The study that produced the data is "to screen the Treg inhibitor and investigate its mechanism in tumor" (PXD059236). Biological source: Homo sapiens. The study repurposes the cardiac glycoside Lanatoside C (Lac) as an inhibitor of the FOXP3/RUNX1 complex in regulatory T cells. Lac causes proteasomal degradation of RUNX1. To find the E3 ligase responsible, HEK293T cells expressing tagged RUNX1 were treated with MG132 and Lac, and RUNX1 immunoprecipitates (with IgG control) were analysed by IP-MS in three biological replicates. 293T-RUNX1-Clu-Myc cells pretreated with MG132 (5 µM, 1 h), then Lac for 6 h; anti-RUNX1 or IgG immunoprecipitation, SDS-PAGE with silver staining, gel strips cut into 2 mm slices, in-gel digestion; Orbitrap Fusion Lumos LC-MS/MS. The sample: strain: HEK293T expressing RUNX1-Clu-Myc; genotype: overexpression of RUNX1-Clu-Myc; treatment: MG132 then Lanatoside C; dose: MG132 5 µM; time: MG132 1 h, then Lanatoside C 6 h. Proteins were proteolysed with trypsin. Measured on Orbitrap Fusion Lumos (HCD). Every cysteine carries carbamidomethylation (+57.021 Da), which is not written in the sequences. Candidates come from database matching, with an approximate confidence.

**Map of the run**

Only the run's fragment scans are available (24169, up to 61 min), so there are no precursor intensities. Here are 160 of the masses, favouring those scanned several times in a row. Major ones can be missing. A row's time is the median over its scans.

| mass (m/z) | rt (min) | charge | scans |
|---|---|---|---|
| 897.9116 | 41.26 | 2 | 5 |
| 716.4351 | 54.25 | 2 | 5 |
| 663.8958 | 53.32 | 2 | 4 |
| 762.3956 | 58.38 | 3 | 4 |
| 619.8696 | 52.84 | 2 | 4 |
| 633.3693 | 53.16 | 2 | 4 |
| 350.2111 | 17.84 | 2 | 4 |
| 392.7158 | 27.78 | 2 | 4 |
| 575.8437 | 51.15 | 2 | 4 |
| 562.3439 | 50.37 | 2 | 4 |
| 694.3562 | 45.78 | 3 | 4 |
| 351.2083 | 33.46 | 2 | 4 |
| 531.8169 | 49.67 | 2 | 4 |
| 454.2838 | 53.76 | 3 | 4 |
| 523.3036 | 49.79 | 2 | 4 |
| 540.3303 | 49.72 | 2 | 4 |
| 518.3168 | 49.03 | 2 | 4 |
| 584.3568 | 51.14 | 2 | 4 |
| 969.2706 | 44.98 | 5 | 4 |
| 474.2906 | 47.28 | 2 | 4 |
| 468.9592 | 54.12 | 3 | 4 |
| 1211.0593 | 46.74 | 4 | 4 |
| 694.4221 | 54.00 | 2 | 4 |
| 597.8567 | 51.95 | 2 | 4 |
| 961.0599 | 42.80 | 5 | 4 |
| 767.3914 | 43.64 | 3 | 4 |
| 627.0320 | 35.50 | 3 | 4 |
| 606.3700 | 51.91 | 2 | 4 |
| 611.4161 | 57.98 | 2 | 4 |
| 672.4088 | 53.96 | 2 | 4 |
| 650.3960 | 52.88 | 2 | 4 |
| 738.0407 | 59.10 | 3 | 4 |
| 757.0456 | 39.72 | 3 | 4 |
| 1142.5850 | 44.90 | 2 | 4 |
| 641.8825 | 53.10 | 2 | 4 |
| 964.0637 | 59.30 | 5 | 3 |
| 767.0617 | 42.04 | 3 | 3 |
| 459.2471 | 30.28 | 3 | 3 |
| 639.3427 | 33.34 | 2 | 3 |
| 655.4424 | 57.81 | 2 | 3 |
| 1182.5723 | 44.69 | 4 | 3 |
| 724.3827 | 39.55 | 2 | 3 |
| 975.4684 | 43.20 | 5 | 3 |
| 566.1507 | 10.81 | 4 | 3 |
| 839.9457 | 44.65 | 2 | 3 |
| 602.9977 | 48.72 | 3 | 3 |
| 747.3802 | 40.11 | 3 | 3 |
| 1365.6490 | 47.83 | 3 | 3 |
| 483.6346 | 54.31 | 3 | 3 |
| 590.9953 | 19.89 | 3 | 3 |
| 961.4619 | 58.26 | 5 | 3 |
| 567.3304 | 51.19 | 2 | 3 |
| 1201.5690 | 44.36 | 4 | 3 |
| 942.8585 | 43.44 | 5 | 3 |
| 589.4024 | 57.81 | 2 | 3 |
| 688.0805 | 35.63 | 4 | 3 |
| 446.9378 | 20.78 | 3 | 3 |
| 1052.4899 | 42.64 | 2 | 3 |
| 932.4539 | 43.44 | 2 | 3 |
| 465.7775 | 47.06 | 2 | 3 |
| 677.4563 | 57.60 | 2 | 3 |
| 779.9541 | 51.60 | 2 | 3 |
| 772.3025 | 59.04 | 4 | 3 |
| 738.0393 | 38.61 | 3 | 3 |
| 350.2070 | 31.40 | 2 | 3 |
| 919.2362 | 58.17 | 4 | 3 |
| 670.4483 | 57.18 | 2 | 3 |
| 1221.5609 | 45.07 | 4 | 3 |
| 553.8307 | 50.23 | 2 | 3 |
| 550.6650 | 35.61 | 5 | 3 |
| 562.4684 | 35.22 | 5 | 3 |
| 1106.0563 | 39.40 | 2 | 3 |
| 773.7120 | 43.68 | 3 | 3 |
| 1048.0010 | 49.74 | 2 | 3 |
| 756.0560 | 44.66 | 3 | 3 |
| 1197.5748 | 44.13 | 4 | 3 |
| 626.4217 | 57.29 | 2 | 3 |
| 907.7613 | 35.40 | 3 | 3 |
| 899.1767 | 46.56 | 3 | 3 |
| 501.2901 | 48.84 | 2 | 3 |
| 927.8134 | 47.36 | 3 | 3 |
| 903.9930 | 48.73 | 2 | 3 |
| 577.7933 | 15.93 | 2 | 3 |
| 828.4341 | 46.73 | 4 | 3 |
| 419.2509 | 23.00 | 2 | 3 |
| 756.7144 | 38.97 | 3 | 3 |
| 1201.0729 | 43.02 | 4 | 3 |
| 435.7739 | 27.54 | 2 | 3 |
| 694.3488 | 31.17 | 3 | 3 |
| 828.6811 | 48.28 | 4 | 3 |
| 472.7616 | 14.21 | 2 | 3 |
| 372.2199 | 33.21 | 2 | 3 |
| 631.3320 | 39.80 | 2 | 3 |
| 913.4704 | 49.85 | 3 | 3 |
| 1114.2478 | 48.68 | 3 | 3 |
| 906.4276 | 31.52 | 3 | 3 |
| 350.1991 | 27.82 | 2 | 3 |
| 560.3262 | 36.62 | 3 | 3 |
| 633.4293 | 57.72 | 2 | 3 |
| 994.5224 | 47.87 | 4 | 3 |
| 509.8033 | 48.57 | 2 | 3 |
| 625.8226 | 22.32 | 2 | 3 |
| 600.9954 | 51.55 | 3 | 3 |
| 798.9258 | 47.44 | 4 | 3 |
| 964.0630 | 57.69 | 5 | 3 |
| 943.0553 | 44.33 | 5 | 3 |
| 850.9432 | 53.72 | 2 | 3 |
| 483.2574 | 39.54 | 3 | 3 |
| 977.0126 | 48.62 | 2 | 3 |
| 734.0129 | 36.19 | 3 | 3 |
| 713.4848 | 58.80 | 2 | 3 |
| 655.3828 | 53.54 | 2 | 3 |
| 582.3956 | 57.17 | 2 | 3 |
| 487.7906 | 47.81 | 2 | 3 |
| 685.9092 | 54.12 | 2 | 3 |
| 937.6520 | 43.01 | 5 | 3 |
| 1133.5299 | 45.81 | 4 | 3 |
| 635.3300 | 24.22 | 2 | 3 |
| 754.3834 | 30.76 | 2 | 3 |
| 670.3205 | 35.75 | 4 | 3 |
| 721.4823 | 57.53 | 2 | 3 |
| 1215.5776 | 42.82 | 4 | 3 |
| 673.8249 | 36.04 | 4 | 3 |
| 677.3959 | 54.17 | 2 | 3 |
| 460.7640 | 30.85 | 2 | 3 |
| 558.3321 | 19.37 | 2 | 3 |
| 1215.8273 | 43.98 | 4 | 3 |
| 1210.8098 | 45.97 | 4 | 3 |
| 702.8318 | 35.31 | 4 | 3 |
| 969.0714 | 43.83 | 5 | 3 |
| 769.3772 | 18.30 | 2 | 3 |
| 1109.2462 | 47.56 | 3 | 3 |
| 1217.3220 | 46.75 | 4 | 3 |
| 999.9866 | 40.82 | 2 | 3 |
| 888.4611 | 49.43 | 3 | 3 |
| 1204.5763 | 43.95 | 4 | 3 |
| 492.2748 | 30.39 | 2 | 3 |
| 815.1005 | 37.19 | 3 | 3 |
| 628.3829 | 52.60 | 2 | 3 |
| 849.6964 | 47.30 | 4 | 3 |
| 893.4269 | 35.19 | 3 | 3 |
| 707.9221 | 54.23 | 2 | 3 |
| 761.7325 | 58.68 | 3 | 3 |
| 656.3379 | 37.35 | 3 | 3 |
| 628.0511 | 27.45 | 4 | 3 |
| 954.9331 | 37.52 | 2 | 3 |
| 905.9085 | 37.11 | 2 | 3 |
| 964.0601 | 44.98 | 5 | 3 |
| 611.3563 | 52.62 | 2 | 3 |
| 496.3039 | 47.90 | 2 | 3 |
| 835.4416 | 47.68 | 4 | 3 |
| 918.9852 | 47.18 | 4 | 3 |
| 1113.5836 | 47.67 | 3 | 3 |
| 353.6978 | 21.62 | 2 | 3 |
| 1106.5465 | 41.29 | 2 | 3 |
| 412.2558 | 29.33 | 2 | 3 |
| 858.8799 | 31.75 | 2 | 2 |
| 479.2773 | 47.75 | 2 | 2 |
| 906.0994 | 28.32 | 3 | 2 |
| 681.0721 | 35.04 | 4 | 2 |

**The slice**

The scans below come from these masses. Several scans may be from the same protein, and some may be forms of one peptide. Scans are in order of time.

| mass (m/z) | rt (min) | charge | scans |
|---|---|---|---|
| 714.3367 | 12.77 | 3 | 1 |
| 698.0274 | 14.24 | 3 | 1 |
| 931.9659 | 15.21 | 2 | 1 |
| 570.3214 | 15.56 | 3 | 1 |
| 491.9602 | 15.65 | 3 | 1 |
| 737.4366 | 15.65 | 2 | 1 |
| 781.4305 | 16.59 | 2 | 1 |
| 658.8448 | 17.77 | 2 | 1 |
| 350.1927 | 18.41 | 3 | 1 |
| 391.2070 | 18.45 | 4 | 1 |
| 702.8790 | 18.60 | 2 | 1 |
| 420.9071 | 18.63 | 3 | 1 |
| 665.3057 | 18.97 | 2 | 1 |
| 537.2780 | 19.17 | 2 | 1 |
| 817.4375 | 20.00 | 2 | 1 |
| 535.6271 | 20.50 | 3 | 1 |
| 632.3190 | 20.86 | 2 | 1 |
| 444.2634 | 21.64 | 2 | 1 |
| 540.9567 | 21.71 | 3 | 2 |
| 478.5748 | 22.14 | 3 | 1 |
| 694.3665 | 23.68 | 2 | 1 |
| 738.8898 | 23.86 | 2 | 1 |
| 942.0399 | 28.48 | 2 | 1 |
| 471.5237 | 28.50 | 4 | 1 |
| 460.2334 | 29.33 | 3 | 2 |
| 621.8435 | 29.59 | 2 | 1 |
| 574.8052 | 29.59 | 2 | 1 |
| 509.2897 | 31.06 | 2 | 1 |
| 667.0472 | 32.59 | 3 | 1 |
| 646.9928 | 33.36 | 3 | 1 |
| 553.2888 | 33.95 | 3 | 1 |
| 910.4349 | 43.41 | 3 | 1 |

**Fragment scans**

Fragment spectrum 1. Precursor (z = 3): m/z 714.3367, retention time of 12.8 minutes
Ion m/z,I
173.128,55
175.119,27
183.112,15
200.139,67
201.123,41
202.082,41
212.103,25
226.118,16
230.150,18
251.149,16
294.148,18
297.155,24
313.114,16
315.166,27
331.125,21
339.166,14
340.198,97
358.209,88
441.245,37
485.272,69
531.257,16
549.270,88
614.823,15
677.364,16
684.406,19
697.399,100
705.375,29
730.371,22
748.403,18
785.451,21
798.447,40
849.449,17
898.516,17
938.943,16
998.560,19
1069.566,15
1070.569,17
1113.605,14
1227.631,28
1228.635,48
Top hit: LSNSNSKDGNM(+15.99)QTAKPSAM(+15.99)K (confidence 0.90)
Annotation: 173.128: a2, 183.112: b2-H2O, 201.123: b2, 230.150: y2-CH4SO, 294.148: y2, 297.155: b3-H2O, 315.166: b3, 485.272: y5-CH4SO, 531.257: y5-H2O, 549.270: y5, 677.364: y6, 684.406: y7-CH4SO, 748.403: y7, 785.451: y8-CH4SO, 849.449: y8

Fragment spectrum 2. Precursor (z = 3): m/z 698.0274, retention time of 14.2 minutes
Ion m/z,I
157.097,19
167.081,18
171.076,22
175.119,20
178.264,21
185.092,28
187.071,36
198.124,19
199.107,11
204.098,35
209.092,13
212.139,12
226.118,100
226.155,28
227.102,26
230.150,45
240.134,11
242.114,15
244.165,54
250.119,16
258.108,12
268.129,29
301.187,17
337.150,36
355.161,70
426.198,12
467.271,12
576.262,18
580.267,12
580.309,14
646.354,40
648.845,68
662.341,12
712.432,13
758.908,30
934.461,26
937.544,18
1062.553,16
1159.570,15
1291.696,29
Top hit: TKKPKEPQPEQPQPSTSAN (confidence 0.90)
Annotation: 187.071: y2-NH3, 204.098: y2, 212.139: b2-H2O, 230.150: b2, 337.150: int(EPQ-H2O), 355.161: int(EPQ), 576.262: y6, 580.267: int(PQPEQ), 580.309: int(PKEPQ), 646.354: b11^2, 712.432: b6, 758.908: b13^2, 937.544: b8, 1291.696: b11

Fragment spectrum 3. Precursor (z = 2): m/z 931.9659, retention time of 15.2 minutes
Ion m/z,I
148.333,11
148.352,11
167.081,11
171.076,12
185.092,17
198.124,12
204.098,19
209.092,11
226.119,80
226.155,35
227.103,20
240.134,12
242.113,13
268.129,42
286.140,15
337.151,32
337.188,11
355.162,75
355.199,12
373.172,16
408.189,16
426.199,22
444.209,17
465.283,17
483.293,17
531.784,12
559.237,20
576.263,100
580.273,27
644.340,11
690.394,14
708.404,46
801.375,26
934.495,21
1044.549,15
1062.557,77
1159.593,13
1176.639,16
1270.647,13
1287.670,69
Compared with scan 2, this peptide measures about 229.14 Da lighter. Recurring here: that scan's y2 and y6. Shifted by that mass, divided by the ion's charge: that scan's b6 to 483.293 (b4 here), b8 to 708.404 (b6 here), b11 to 1062.557 (b9 here), b11^2 to 531.784 (b9^2 here), b13^2 to 644.340 (b11^2 here).
Top hit: KPKEPQPEQPQPSTSAN (confidence 0.99)
Annotation: 167.081: int(PS-H2O), 185.092: int(PS), 198.124: int(PQ-CO), 204.098: y2, 209.092: int(EP-H2O), 226.119: int(PQ), 226.155: b2, 227.103: int(EP), 268.129: int(PST-H2O), 286.140: int(PST), 337.151: int(EPQ-H2O), 337.188: int(PKE-H2O), 355.162: int(EPQ), 355.199: int(PKE), 373.172: int(PSTS), 444.209: int(PSTSA), 465.283: b4-H2O, 483.293: b4, 531.784: b9^2, 559.237: y6-NH3, 576.263: y6, 580.273: int(PQPEQ), 644.340: b11^2, 690.394: b6-H2O, 708.404: b6, 801.375: y8, 934.495: b8, 1044.549: b9-H2O, 1062.557: b9, 1270.647: b11-NH3, 1287.670: b11

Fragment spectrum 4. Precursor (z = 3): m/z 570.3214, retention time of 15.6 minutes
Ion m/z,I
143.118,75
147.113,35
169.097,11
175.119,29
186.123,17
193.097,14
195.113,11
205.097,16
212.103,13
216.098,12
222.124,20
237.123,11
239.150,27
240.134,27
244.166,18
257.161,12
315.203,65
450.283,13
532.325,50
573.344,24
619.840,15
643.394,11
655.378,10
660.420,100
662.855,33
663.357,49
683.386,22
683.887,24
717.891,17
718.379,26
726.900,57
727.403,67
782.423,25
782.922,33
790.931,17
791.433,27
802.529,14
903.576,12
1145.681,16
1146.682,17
Top hit: KQSGYGGQTK(+14.02)PIFRK (confidence 0.90)
Annotation: 147.113: y1, 216.098: int(QS), 239.150: b2-H2O, 240.134: b2-NH3, 244.166: int(TK(+14.02)), 257.161: b2, 450.283: y3, 573.344: y10^2, 643.394: y5-NH3, 660.420: y5, 683.386: y12^2, 683.887: y12^2 isotope, 717.891: y13-H2O^2, 726.900: y13^2, 727.403: y13^2 isotope, 782.423: y14-NH3^2, 782.922: y14-NH3^2 isotope, 790.931: y14^2, 791.433: y14^2 isotope, 802.529: y6, 903.576: y7, 1145.681: y10, 1146.682: y10 isotope

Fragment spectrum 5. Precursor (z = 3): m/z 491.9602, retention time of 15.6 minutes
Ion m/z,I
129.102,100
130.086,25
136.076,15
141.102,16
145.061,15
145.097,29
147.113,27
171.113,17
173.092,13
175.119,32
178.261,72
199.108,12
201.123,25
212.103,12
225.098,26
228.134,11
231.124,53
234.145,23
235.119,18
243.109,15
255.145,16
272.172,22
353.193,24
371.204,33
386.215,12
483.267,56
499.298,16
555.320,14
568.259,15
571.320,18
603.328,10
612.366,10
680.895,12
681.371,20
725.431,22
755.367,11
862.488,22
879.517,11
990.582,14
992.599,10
Top hit: INVRIEHIKHSK (confidence 0.99)
Annotation: 129.102: y1-H2O, 130.086: y1-NH3, 147.113: y1, 228.134: b2, 234.145: y2, 353.193: y3-H2O, 371.204: y3, 499.298: y4, 680.895: y11^2, 725.431: b6, 862.488: b7

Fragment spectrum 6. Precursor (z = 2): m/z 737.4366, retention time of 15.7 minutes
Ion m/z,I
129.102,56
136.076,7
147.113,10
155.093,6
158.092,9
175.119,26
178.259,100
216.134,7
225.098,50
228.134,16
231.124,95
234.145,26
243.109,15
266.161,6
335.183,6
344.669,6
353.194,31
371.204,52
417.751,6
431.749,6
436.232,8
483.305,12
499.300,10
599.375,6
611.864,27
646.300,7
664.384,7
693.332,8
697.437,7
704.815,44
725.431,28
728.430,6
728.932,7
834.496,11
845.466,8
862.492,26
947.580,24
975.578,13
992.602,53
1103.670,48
The same neutral mass as scan 5, at another charge and at about the same time. Recurring here: that scan's b2, b6, b7, y1, y2, y3 and y4.
Top hit: INVRIEHIKHSK (confidence 0.99)
Annotation: 129.102: y1-H2O, 147.113: y1, 216.134: y2-H2O, 228.134: b2, 234.145: y2, 353.194: y3-H2O, 371.204: y3, 431.749: b7^2, 483.305: b4, 499.300: y4, 611.864: b10-H2O^2, 664.384: b11^2, 697.437: a6, 725.431: b6, 728.430: parent-H2O^2, 728.932: parent-H2O^2 isotope, 834.496: a7, 845.466: b7-NH3, 862.492: b7, 947.580: a8, 975.578: b8, 1103.670: b9

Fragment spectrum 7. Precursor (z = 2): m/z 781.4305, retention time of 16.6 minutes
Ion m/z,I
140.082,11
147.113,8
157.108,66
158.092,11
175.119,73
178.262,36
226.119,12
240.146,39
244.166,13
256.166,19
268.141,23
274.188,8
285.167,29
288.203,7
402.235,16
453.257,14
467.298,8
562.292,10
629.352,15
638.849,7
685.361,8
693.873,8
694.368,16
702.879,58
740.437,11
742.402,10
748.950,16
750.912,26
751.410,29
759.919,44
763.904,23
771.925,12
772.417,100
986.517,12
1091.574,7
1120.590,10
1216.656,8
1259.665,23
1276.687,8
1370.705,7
Top hit: RQPAPPREAHFVR with an M+1 precursor (confidence 0.99)
Annotation: 157.108: y1-H2O, 158.092: y1-NH3, 175.119: y1, 226.119: int(QP), 268.141: b2-NH3, 274.188: y2, 285.167: b2, 402.235: b7^2, 453.257: b4, 562.292: b10-NH3^2, 629.352: y5, 638.849: y11^2, 685.361: b12-NH3^2, 693.873: b12^2, 694.368: y12-NH3^2, 702.879: y12^2, 771.925: parent-H2O^2, 772.417: parent-NH3^2, 986.517: b9-NH3, 1091.574: y9-NH3, 1259.665: y11-NH3, 1276.687: y11

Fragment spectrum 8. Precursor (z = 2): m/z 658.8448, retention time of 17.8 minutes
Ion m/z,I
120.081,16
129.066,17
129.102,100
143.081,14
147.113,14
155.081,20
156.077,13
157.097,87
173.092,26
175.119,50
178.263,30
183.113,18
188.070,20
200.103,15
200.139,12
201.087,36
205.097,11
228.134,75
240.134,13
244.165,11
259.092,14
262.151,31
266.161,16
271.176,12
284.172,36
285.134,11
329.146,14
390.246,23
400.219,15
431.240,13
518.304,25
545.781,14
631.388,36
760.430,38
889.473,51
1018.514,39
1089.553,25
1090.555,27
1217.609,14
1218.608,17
Top hit: VGAAEEELQKSR (confidence 0.99)
Annotation: 129.066: int(GA), 129.102: a2, 143.081: int(AA), 157.097: b2, 173.092: int(AE-CO), 175.119: y1, 200.103: int(GAA), 200.139: a3, 201.087: int(AE), 228.134: b3, 259.092: int(EE), 262.151: y2, 329.146: int(GAAE), 390.246: y3, 518.304: y4, 631.388: y5, 760.430: y6, 889.473: y7, 1018.514: y8, 1089.553: y9, 1090.555: y9 isotope, 1217.609: y11, 1218.608: y11 isotope

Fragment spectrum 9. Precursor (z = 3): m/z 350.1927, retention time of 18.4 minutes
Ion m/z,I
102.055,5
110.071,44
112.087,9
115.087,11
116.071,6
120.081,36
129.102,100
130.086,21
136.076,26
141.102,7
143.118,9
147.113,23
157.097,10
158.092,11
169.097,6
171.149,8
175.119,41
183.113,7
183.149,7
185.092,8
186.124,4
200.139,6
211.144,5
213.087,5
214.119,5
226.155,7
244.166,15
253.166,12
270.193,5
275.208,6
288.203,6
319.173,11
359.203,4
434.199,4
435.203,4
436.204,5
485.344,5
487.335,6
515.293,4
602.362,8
Top hit: no peptide assigned

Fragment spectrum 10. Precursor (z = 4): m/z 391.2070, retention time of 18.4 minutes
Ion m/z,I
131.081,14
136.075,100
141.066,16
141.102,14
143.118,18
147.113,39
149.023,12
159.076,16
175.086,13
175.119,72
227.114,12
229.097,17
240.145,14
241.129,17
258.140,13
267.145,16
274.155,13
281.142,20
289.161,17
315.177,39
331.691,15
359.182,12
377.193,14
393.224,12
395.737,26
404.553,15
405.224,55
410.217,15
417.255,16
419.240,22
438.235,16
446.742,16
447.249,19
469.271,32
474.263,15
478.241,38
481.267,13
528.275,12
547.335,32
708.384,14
Top hit: GTRYM(+15.99)FSRPFRK (confidence 0.99)
Annotation: 131.081: a2, 136.075: imm(Y), 141.066: b2-H2O, 147.113: y1, 159.076: b2, 315.177: b3, 395.737: y6^2, 469.271: y7^2, 478.241: b4, 547.335: y4

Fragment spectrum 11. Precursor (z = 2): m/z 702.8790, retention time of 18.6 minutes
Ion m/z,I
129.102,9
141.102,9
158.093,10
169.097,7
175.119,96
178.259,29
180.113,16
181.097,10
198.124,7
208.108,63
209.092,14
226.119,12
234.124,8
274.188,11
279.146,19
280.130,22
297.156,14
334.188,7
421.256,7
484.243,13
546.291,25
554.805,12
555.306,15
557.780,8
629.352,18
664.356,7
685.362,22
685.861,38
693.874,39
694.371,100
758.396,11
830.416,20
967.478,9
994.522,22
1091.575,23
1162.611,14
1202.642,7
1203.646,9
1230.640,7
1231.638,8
Top hit: QPAPPREAHFVR (confidence 0.99)
Annotation: 141.102: int(PA-CO), 158.093: y1-NH3, 169.097: int(PA), 175.119: y1, 198.124: a2, 208.108: b2-H2O, 209.092: b2-NH3, 226.119: b2, 274.188: y2, 279.146: b3-H2O, 280.130: b3-NH3, 297.156: b3, 421.256: y3, 484.243: b9-NH3^2, 546.291: y9-NH3^2, 554.805: y9^2, 555.306: y9^2 isotope, 557.780: b10-NH3^2, 629.352: y5, 693.874: parent-H2O^2, 694.371: parent-NH3^2, 758.396: y6, 830.416: b8-NH3, 967.478: b9-NH3, 994.522: y8-NH3, 1091.575: y9-NH3, 1162.611: y10-NH3, 1202.642: a11, 1203.646: a11 isotope, 1230.640: b11, 1231.638: b11 isotope

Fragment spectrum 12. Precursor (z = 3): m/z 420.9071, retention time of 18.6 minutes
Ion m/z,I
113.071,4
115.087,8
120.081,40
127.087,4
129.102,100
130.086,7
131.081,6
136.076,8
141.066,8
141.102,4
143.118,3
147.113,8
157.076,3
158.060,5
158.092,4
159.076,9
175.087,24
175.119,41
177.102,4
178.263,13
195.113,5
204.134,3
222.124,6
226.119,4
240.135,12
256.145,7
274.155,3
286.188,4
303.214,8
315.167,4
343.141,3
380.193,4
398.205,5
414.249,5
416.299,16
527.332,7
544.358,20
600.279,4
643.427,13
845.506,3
Top hit: EKGTW(+15.99)VQLKR (confidence 0.90)
Annotation: 158.092: y1-NH3, 175.119: y1, 240.135: b2-H2O, 286.188: y2-NH3, 303.214: y2, 315.167: b3, 398.205: b4-H2O, 416.299: y3, 527.332: y4-NH3, 544.358: y4, 600.279: b5-H2O, 643.427: y5, 845.506: y6

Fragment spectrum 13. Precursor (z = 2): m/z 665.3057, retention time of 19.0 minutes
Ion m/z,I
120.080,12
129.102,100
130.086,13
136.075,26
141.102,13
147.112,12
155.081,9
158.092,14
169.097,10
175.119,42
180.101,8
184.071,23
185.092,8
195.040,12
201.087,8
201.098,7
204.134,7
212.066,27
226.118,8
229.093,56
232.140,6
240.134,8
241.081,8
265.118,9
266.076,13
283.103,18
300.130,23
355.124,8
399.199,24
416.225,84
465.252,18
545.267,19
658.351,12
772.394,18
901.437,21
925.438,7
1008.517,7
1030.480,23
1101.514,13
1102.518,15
Top hit: NNAEENLEPSGR (confidence 0.99)
Annotation: 158.092: y1-NH3, 175.119: y1, 185.092: int(PS), 201.087: int(AE), 201.098: a2, 212.066: b2-NH3, 229.093: b2, 232.140: y2, 283.103: b3-NH3, 300.130: b3, 399.199: y4-NH3, 416.225: y4, 545.267: y5, 658.351: y6, 772.394: y7, 901.437: y8, 1030.480: y9, 1101.514: y10, 1102.518: y10 isotope

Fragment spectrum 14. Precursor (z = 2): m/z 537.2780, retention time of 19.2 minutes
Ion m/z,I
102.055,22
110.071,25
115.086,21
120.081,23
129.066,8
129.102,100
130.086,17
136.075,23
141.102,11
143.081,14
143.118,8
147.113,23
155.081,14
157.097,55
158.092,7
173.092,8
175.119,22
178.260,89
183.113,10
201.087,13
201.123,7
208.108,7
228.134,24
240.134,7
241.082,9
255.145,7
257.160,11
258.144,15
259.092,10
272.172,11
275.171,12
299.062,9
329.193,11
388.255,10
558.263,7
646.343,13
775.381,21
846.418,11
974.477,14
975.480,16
Against scan 8, this peptide measures about 243.13 Da lighter. Shared peaks include that scan's b2 and b3. Shifted by that mass: scan 8's y3 to 147.113 (y1 here), y4 to 275.171 (y2 here), y5 to 388.255 (y3 here), y7 to 646.343 (y5 here), y8 to 775.381 (y6 here).
Top hit: VGAAEEELQK (confidence 0.99)
Annotation: 102.055: imm(E), 115.086: int(AA-CO), 129.066: int(GA), 129.102: a2, 130.086: y1-NH3, 143.081: int(AA), 147.113: y1, 157.097: b2, 173.092: int(AE-CO), 201.087: int(AE), 228.134: b3, 241.082: int(EE-H2O), 257.160: y2-H2O, 258.144: y2-NH3, 259.092: int(EE), 275.171: y2, 388.255: y3, 646.343: y5, 775.381: y6, 846.418: y7, 974.477: y9, 975.480: y9 isotope

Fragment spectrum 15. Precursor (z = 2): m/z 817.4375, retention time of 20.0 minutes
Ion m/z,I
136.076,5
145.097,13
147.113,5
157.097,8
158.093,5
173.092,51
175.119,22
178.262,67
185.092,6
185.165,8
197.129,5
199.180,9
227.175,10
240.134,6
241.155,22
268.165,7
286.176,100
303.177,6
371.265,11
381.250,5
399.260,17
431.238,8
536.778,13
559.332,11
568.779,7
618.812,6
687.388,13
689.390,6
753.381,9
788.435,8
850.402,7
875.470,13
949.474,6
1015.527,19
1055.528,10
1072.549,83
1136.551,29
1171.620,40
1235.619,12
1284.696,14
Top hit: TAILVGGM(+15.99)STQKQQR (confidence 0.99)
Annotation: 145.097: a2, 157.097: int(VG), 158.093: y1-NH3, 173.092: b2, 175.119: y1, 199.180: int(IL-CO), 227.175: int(IL), 268.165: b3-H2O, 286.176: b3, 303.177: y2, 371.265: a4, 381.250: b4-H2O, 399.260: b4, 431.238: y3, 536.778: y10-CH4SO^2, 559.332: y4, 568.779: y10^2, 687.388: y5, 788.435: y6, 875.470: y7, 1015.527: y9-CH4SO, 1072.549: y10-CH4SO, 1136.551: y10, 1171.620: y11-CH4SO, 1235.619: y11, 1284.696: y12-CH4SO

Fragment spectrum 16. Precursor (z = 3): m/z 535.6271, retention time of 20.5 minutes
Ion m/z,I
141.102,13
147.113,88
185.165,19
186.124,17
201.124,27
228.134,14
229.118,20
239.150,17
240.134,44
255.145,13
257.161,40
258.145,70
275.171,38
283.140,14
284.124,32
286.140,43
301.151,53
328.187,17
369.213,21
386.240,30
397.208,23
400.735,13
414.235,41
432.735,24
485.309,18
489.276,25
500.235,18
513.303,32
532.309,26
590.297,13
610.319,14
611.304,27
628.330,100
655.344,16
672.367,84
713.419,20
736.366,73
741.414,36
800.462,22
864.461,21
Top hit: KGDIVDIKGM(+15.99)GTVQK (confidence 0.99)
Annotation: 147.113: y1, 186.124: b2, 201.124: int(TV), 228.134: int(VQ), 229.118: int(DI), 257.161: y2-H2O, 258.145: y2-NH3, 275.171: y2, 283.140: b3-H2O, 284.124: b3-NH3, 286.140: int(GDI), 301.151: b3, 328.187: int(DIV), 386.240: a4, 397.208: b4-NH3, 400.735: y8-CH4SO^2, 414.235: b4, 432.735: y8^2, 485.309: a5, 489.276: y9^2, 513.303: b5, 532.309: y5, 610.319: b6-H2O, 611.304: b6-NH3, 628.330: b6, 672.367: y7-CH4SO, 713.419: a7, 736.366: y7, 741.414: b7, 800.462: y8-CH4SO, 864.461: y8

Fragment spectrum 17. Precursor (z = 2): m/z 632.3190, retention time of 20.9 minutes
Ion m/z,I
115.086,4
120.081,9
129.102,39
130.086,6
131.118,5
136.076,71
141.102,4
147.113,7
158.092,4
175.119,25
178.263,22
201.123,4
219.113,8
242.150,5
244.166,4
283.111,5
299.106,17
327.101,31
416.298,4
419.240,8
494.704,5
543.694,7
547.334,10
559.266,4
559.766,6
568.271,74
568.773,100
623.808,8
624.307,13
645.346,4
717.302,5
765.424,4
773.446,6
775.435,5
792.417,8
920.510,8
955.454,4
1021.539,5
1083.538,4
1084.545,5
Top hit: YM(+31.99)FSRPFRK (confidence 0.40)
Annotation: 120.081: imm(F), 129.102: y1-H2O, 130.086: y1-NH3, 136.076: imm(Y), 147.113: y1, 299.106: a2, 327.101: b2, 547.334: y4, 559.266: b8^2, 623.808: parent-NH3^2, 717.302: b5, 773.446: y6-NH3, 920.510: y7-NH3, 1083.538: y8-NH3, 1084.545: y8-NH3 isotope

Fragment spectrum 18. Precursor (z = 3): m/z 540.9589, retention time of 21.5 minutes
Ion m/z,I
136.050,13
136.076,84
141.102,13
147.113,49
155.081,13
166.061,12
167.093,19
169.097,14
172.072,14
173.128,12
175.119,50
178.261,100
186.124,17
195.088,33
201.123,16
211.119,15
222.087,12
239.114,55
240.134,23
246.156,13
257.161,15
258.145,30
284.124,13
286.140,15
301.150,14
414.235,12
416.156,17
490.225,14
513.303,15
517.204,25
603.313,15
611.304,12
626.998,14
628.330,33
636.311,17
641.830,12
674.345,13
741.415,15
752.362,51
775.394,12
Compared with scan 16, the neutral mass is about 16.00 Da heavier. Recurring here: that scan's b2, b3, b4, b5, b6, b7 and y1. Shifted by that mass: that scan's y7 to 752.362.
Top hit: KGDIVDIKGM(+31.99)GTVQK (confidence 0.85)
Annotation: 147.113: y1, 169.097: b2-NH3, 186.124: b2, 257.161: y2-H2O, 258.145: y2-NH3, 284.124: b3-NH3, 286.140: int(GDI), 301.150: b3, 414.235: b4, 513.303: b5, 611.304: b6-NH3, 628.330: b6, 741.415: b7, 752.362: y7

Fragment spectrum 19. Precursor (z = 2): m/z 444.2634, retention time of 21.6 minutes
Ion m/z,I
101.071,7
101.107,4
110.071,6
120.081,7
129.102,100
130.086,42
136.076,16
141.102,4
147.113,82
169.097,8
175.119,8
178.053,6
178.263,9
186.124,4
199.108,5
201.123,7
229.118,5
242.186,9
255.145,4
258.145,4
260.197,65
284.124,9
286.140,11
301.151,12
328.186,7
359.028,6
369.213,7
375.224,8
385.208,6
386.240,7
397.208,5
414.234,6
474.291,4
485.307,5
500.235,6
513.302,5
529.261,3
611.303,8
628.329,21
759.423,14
Relative to scan 16, this peptide measures about 717.35 Da lighter. Shared peaks include that scan's b2, b3, b4, b5, b6 and y1.
Top hit: KGDIVDIK (confidence 0.99)
Annotation: 101.107: a1, 129.102: y1-H2O, 130.086: y1-NH3, 147.113: y1, 169.097: b2-NH3, 186.124: b2, 199.108: b4-NH3^2, 201.123: int(DI-CO), 229.118: int(DI), 242.186: y2-H2O, 260.197: y2, 284.124: b3-NH3, 286.140: int(GDI), 301.151: b3, 328.186: int(DIV), 375.224: y3, 385.208: int(GDIV), 386.240: a4, 397.208: b4-NH3, 414.234: b4, 474.291: y4, 485.307: a5, 513.302: b5, 611.303: b6-NH3, 628.329: b6, 759.423: y7

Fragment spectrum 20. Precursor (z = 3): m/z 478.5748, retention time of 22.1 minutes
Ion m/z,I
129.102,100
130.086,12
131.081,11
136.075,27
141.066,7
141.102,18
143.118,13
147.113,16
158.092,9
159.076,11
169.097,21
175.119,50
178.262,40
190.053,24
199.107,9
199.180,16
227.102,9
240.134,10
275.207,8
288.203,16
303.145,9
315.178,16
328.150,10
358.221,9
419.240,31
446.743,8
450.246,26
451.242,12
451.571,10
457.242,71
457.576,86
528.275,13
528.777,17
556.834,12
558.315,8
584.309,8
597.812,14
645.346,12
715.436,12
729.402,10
Compared with scan 10, the neutral mass is about 128.10 Da lighter. Recurring here: that scan's b2 and b3. Shifted by that mass: scan 10's y4 to 419.240 (y3 here).
Top hit: GTRYM(+15.99)FSRPFR (confidence 0.90)
Annotation: 131.081: a2, 136.075: imm(Y), 141.066: b2-H2O, 158.092: b3^2, 159.076: b2, 175.119: y1, 315.178: b3, 419.240: y3, 457.242: parent-CH4SO^3, 457.576: parent-CH4SO^3 isotope, 558.315: y4-NH3, 645.346: y5-NH3

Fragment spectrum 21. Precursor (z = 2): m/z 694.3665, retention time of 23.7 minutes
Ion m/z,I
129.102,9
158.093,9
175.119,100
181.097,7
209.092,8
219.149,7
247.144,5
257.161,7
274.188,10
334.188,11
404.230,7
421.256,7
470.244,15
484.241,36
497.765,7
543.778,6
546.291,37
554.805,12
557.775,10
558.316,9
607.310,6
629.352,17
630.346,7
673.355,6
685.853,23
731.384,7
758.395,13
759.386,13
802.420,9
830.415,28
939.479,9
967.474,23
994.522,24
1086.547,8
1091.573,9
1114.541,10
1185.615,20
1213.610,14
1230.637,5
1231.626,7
Relative to scan 11, the neutral mass is about 17.03 Da lighter. Shared peaks include that scan's y1, y2, y3, y5, y6 and y9^2. Shifted by that mass: that scan's b2 to 209.092, b11 to 1213.610.
Top hit: (-17.03)-QPAPPREAHFVR (confidence 0.99)
Annotation: 158.093: y1-NH3, 175.119: y1, 181.097: a2, 209.092: b2, 219.149: int(FV-CO), 247.144: int(FV), 257.161: y2-NH3, 274.188: y2, 404.230: y3-NH3, 421.256: y3, 484.241: b9^2, 497.765: y8-NH3^2, 546.291: y9-NH3^2, 554.805: y9^2, 557.775: b10^2, 558.316: y4, 607.310: b11^2, 629.352: y5, 685.853: parent-NH3^2, 731.384: a7, 758.395: y6, 759.386: b7, 802.420: a8, 830.415: b8, 939.479: a9, 967.474: b9, 994.522: y8-NH3, 1086.547: a10, 1091.573: y9-NH3, 1114.541: b10, 1185.615: a11, 1213.610: b11

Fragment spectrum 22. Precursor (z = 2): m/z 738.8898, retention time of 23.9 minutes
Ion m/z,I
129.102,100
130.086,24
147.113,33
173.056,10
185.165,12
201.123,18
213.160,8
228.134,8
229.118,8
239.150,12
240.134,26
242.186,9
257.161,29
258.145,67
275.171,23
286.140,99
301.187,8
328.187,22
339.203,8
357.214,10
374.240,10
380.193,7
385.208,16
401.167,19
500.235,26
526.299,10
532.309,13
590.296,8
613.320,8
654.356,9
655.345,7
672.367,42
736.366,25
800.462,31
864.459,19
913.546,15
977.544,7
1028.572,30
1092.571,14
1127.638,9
Relative to scan 16, the neutral mass is about 128.09 Da lighter. Shared peaks include scan 16's y1, y2, y5, y7 and y8. Moved by the same mass: scan 16's b3 to 173.056 (b2 here), b4 to 286.140 (b3 here), b5 to 385.208 (b4 here), b6 to 500.235 (b5 here), b7 to 613.320 (b6 here).
Top hit: GDIVDIKGM(+15.99)GTVQK (confidence 0.99)
Annotation: 129.102: y1-H2O, 130.086: y1-NH3, 147.113: y1, 173.056: b2, 185.165: int(IV-CO), 201.123: int(TV), 213.160: int(IV), 228.134: int(VQ), 229.118: int(DI), 242.186: int(IK), 257.161: y2-H2O, 258.145: a3, 275.171: y2, 286.140: b3, 328.187: int(DIV), 357.214: y3-NH3, 374.240: y3, 385.208: b4, 500.235: b5, 532.309: y5, 613.320: b6, 672.367: y7-CH4SO, 736.366: y7, 800.462: y8-CH4SO, 864.459: y8, 913.546: y9-CH4SO, 977.544: y9, 1028.572: y10-CH4SO, 1092.571: y10, 1127.638: y11-CH4SO

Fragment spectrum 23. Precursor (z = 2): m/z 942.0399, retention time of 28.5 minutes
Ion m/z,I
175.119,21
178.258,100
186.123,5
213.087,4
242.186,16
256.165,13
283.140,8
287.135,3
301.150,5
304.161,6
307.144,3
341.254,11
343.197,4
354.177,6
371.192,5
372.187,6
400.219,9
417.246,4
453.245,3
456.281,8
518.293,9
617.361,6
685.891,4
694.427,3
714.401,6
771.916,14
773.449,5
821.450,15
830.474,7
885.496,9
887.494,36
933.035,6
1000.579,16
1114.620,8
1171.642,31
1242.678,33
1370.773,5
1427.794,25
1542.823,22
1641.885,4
Top hit: IKVN(+0.98)GKAGNLGGGVVTIER (confidence 0.99)
Annotation: 175.119: y1, 186.123: int(GK), 242.186: b2, 256.165: int(GVV), 287.135: y2-NH3, 301.150: int(N(+0.98)GK), 304.161: y2, 341.254: b3, 343.197: int(KVN(+0.98)), 372.187: int(N(+0.98)GKA), 400.219: y3-NH3, 417.246: y3, 456.281: b4, 518.293: y4, 617.361: y5, 685.891: y14^2, 694.427: b7-H2O, 714.401: y15^2, 771.916: y16^2, 773.449: y7, 821.450: y17^2, 830.474: y8, 885.496: y18^2, 887.494: y9, 933.035: parent-H2O^2, 1000.579: y10, 1114.620: y11, 1171.642: y12, 1242.678: y13, 1370.773: y14, 1427.794: y15, 1542.823: y16, 1641.885: y17

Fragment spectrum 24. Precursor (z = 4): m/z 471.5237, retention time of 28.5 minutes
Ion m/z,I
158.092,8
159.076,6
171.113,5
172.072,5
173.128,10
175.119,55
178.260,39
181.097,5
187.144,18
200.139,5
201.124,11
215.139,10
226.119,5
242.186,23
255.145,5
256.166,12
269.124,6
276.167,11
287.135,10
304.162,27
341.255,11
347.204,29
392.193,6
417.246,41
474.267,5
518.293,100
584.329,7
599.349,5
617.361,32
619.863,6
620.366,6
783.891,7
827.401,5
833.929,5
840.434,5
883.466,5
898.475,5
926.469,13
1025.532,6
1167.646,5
The same neutral mass as scan 23, in a different charge state and at about the same time. Shared peaks include that scan's b2, b3, y1, y2, y3, y4 and y5.
Top hit: IKVN(+0.98)GKAGNLGGGVVTIER (confidence 0.60) or IKVNGKAGN(+0.98)LGGGVVTIER (confidence 0.15)
Annotation, taking the likeliest candidate: 158.092: y1-NH3, 171.113: int(LG), 172.072: int(GN), 173.128: int(VT-CO), 175.119: y1, 187.144: int(TI-CO), 200.139: int(KA), 201.124: int(VT), 215.139: int(TI), 242.186: b2, 256.166: int(GVV), 287.135: y2-NH3, 304.162: y2, 341.255: b3, 417.246: y3, 518.293: y4, 584.329: b13^2, 599.349: y5-H2O, 617.361: y5, 1167.646: b13

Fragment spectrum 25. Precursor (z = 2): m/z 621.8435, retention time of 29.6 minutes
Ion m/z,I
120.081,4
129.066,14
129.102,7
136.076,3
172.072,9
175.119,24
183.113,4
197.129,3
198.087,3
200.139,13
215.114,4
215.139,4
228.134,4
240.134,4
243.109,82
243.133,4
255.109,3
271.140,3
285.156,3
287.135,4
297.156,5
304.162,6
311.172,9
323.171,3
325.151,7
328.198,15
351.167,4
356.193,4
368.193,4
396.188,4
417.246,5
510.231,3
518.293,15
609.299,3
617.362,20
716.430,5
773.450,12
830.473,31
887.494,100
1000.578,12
Against scan 23, the neutral mass is about 640.39 Da lighter. Shared peaks include scan 23's y2, y3, y4, y5, y7, y8, y9 and y10.
Top hit: AGNLGGGVVTIER (confidence 0.99)
Annotation: 129.066: b2, 172.072: int(GN), 175.119: y1, 197.129: int(TI-H2O), 200.139: int(NL-CO), 215.114: a3, 215.139: int(TI), 228.134: int(NL), 243.109: b3, 243.133: int(IE), 271.140: int(GGGV), 285.156: int(GNL), 287.135: y2-NH3, 304.162: y2, 328.198: a4, 356.193: b4, 396.188: b5-NH3, 417.246: y3, 510.231: b7-NH3, 518.293: y4, 609.299: b8-NH3, 617.362: y5, 716.430: y6, 773.450: y7, 830.473: y8, 887.494: y9, 1000.578: y10

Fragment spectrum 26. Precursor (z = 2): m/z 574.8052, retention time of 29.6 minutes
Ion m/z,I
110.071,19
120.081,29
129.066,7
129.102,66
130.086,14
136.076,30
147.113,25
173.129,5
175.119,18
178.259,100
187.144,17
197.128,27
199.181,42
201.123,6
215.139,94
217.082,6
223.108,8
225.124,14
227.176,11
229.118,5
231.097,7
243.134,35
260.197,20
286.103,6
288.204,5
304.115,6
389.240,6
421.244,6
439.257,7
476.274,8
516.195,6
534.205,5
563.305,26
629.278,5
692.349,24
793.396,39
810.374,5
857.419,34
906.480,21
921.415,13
Top hit: unassigned

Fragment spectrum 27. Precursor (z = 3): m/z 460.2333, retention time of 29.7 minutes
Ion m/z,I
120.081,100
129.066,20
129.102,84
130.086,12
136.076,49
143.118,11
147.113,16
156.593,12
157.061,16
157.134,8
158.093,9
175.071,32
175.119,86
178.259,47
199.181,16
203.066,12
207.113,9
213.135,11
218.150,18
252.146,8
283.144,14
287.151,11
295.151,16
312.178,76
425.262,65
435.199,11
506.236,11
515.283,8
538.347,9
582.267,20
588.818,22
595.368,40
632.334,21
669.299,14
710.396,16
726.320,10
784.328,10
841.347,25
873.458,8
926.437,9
Top hit: ETHSLWEALHR (confidence 0.85)
Annotation: 156.593: y2^2, 158.093: y1-NH3, 175.119: y1, 213.135: y3^2, 295.151: y2-NH3, 312.178: y2, 425.262: y3

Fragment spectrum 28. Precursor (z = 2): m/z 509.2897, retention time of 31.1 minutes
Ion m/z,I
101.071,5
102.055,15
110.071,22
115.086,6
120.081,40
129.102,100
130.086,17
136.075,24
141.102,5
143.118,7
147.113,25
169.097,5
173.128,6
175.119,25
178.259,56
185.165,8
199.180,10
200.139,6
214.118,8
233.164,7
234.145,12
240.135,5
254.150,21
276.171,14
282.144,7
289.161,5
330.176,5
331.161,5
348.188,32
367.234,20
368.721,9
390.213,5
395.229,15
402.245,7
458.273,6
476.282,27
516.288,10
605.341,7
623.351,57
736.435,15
Top hit: (-17.03)-QGIIFKNSK (confidence 0.99)
Annotation: 101.071: imm(Q), 120.081: imm(F), 129.102: y1-H2O, 130.086: y1-NH3, 147.113: y1, 234.145: y2, 254.150: a3, 276.171: int(FK), 282.144: b3, 330.176: y3-H2O, 331.161: y3-NH3, 348.188: y3, 367.234: a4, 368.721: y6^2, 390.213: int(FKN), 395.229: b4, 458.273: y4-H2O, 476.282: y4, 605.341: y5-H2O, 623.351: y5, 736.435: y6

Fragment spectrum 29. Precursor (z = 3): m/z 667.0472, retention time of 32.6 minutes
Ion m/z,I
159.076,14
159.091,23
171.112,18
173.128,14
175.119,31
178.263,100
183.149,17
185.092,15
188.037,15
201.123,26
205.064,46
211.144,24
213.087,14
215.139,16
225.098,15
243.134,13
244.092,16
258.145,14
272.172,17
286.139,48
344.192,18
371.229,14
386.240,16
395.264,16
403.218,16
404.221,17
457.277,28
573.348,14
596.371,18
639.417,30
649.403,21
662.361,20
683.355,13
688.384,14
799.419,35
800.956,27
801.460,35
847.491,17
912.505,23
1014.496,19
Top hit: GLDIPKVQHVIHYQVPR (confidence 0.99)
Annotation: 171.112: b2, 175.119: y1, 258.145: a3, 272.172: y2, 286.139: b3, 662.361: y5, 688.384: y11^2, 799.419: y6, 800.956: y13^2, 801.460: y13^2 isotope, 912.505: y7

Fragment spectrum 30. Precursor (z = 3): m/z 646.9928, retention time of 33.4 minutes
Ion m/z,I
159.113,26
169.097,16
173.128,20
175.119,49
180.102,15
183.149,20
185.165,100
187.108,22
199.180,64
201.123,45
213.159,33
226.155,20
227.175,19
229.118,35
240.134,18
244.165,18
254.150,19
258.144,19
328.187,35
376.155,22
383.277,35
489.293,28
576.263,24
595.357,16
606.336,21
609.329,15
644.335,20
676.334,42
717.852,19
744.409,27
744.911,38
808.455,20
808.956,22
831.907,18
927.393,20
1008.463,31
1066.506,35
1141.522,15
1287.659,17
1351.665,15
Top hit: VLDIM(+15.99)PLTLHACM(+15.99)HQK (confidence 0.90)
Annotation: 185.165: a2, 213.159: b2, 258.144: y2-NH3, 328.187: b3, 376.155: int(DIM(+15.99)), 644.335: y11-CH4SO^2, 676.334: y11^2, 927.393: y7, 1141.522: y9, 1287.659: y11-CH4SO, 1351.665: y11

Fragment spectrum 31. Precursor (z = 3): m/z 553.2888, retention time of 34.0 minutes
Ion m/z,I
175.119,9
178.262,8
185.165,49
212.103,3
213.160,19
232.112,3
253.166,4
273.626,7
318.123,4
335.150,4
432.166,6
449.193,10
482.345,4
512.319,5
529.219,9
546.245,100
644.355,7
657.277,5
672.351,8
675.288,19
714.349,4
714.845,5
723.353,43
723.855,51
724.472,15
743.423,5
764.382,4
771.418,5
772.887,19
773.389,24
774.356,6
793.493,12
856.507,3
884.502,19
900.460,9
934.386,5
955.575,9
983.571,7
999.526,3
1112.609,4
Top hit: IVLRLECVEPNCR (confidence 0.99)
Annotation: 175.119: y1, 185.165: a2, 212.103: int(PN), 213.160: b2, 273.626: y4^2, 318.123: y2-NH3, 335.150: y2, 432.166: y3-NH3, 449.193: y3, 482.345: b4, 512.319: int(LRLE), 529.219: y4-NH3, 546.245: y4, 657.277: y5-H2O, 675.288: y5, 714.349: y11-H2O^2, 714.845: y11-NH3^2, 723.353: y11^2, 723.855: y11^2 isotope, 724.472: b6, 772.887: y12^2, 773.389: y12^2 isotope, 774.356: y6, 856.507: a7, 884.502: b7, 934.386: y7, 955.575: a8, 983.571: b8, 1112.609: b9

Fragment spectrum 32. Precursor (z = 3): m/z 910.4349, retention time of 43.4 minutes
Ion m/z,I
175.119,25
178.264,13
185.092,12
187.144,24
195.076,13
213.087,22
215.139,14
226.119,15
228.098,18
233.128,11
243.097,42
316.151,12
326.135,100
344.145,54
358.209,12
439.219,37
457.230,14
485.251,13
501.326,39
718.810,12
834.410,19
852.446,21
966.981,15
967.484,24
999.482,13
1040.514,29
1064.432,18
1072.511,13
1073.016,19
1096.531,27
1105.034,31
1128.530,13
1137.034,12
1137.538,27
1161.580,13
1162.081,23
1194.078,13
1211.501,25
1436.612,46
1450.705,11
Top hit: (+42.01)-AETLEFNDVYQEVKGSM(+15.99)NDGRLR (confidence 0.90)
Annotation: 175.119: y1, 243.097: b2, 316.151: a3, 326.135: b3-H2O, 344.145: b3, 439.219: y7^2, 457.230: b4, 501.326: y4, 1040.514: y18-CH4SO^2, 1072.511: y18^2, 1073.016: y18^2 isotope, 1105.034: y19-CH4SO^2, 1128.530: y19-NH3^2, 1137.034: y19^2, 1137.538: y19^2 isotope

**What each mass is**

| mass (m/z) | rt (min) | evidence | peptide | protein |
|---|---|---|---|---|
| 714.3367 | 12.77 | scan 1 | LSNSNSKDGNM(+15.99)QTAKPSAM(+15.99)K | LIG3 |
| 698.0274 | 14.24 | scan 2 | TKKPKEPQPEQPQPSTSAN | DDX24 |
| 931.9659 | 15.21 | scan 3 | KPKEPQPEQPQPSTSAN | DDX24 |
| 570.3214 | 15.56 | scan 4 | KQSGYGGQTK(+14.02)PIFRK | RPL36A (or a close relative) |
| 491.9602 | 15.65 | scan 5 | INVRIEHIKHSK | RPL21 |
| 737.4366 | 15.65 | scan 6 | INVRIEHIKHSK | RPL21 |
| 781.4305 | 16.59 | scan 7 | RQPAPPREAHFVR with an M+1 precursor | RPL21 |
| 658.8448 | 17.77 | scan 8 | VGAAEEELQKSR | RRBP1 |
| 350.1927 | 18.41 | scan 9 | unknown | - |
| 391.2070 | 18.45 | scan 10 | GTRYM(+15.99)FSRPFRK | RPL21 |
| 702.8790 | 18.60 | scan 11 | QPAPPREAHFVR | RPL21 |
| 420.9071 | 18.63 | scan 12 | EKGTW(+15.99)VQLKR | RPL21 |
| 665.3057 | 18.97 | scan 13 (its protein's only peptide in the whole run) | NNAEENLEPSGR | OTUD3 (rests on one peptide) |
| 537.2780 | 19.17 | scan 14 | VGAAEEELQK | RRBP1 |
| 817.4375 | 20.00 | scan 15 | TAILVGGM(+15.99)STQKQQR | DDX24 |
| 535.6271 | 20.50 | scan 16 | KGDIVDIKGM(+15.99)GTVQK | RPL21 |
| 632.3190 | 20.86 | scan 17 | YM(+31.99)FSRPFRK (only a guess) | RPL21, if the peptide is right |
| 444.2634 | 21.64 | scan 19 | KGDIVDIK | RPL21 |
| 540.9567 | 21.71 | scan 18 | KGDIVDIKGM(+31.99)GTVQK | RPL21 |
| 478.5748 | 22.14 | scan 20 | GTRYM(+15.99)FSRPFR | RPL21 |
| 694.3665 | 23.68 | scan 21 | (-17.03)-QPAPPREAHFVR | RPL21 |
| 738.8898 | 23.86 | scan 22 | GDIVDIKGM(+15.99)GTVQK | RPL21 |
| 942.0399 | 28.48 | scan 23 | IKVN(+0.98)GKAGNLGGGVVTIER | RPL22 |
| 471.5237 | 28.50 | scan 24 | IKVN(+0.98)GKAGNLGGGVVTIER (uncertain) | RPL22, if the peptide is right |
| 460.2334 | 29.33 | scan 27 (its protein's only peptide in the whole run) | ETHSLWEALHR | SYCE1L (rests on one peptide) |
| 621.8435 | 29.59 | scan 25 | AGNLGGGVVTIER | RPL22 |
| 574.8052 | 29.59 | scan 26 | unknown | - |
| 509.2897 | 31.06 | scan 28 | (-17.03)-QGIIFKNSK | SSRP1 |
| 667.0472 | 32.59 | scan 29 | GLDIPKVQHVIHYQVPR | DDX24 |
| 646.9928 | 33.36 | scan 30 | VLDIM(+15.99)PLTLHACM(+15.99)HQK | DDX24 |
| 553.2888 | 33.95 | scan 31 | IVLRLECVEPNCR | RPL36A (or a close relative) |
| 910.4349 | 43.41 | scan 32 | (+42.01)-AETLEFNDVYQEVKGSM(+15.99)NDGRLR | SSRP1 |

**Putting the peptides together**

- Scans 2, 3, 15, 29 and 30: 5 peptides of ATP-dependent RNA helicase DDX24 (DDX24, Q9GZR7). These scans cover residues 418-432, 609-624, 650-666 and 841-859 of its 859 residues.
- Scans 4 and 31: 2 peptides of Large ribosomal subunit protein eL42 (RPL36A, P83881). These scans cover residues 44-58 and 66-78 of its 106 residues. Each could also come from a close relative.
- Scans 5, 6, 7, 10, 11, 12, 16, 18, 19, 20, 21 and 22: 9 peptides of Large ribosomal subunit protein eL21 (RPL21, P46778). These scans cover residues 10-21, 36-50, 89-100 and 121-142 of its 160 residues. Scan 17 may belong here too.
- Scans 8 and 14: 2 peptides of Ribosome-binding protein 1 (RRBP1, Q9P2E9). These scans cover residues 1160-1171 of its 1410 residues.
- Scans 23 and 25: 2 peptides of Large ribosomal subunit protein eL22 (RPL22, P35268). These scans cover residues 47-65 of its 128 residues. Scan 24 may belong here too.
- Scans 28 and 32: 2 peptides of FACT complex subunit SSRP1 (SSRP1, Q08945). These scans cover residues 2-24 and 28-36 of its 709 residues.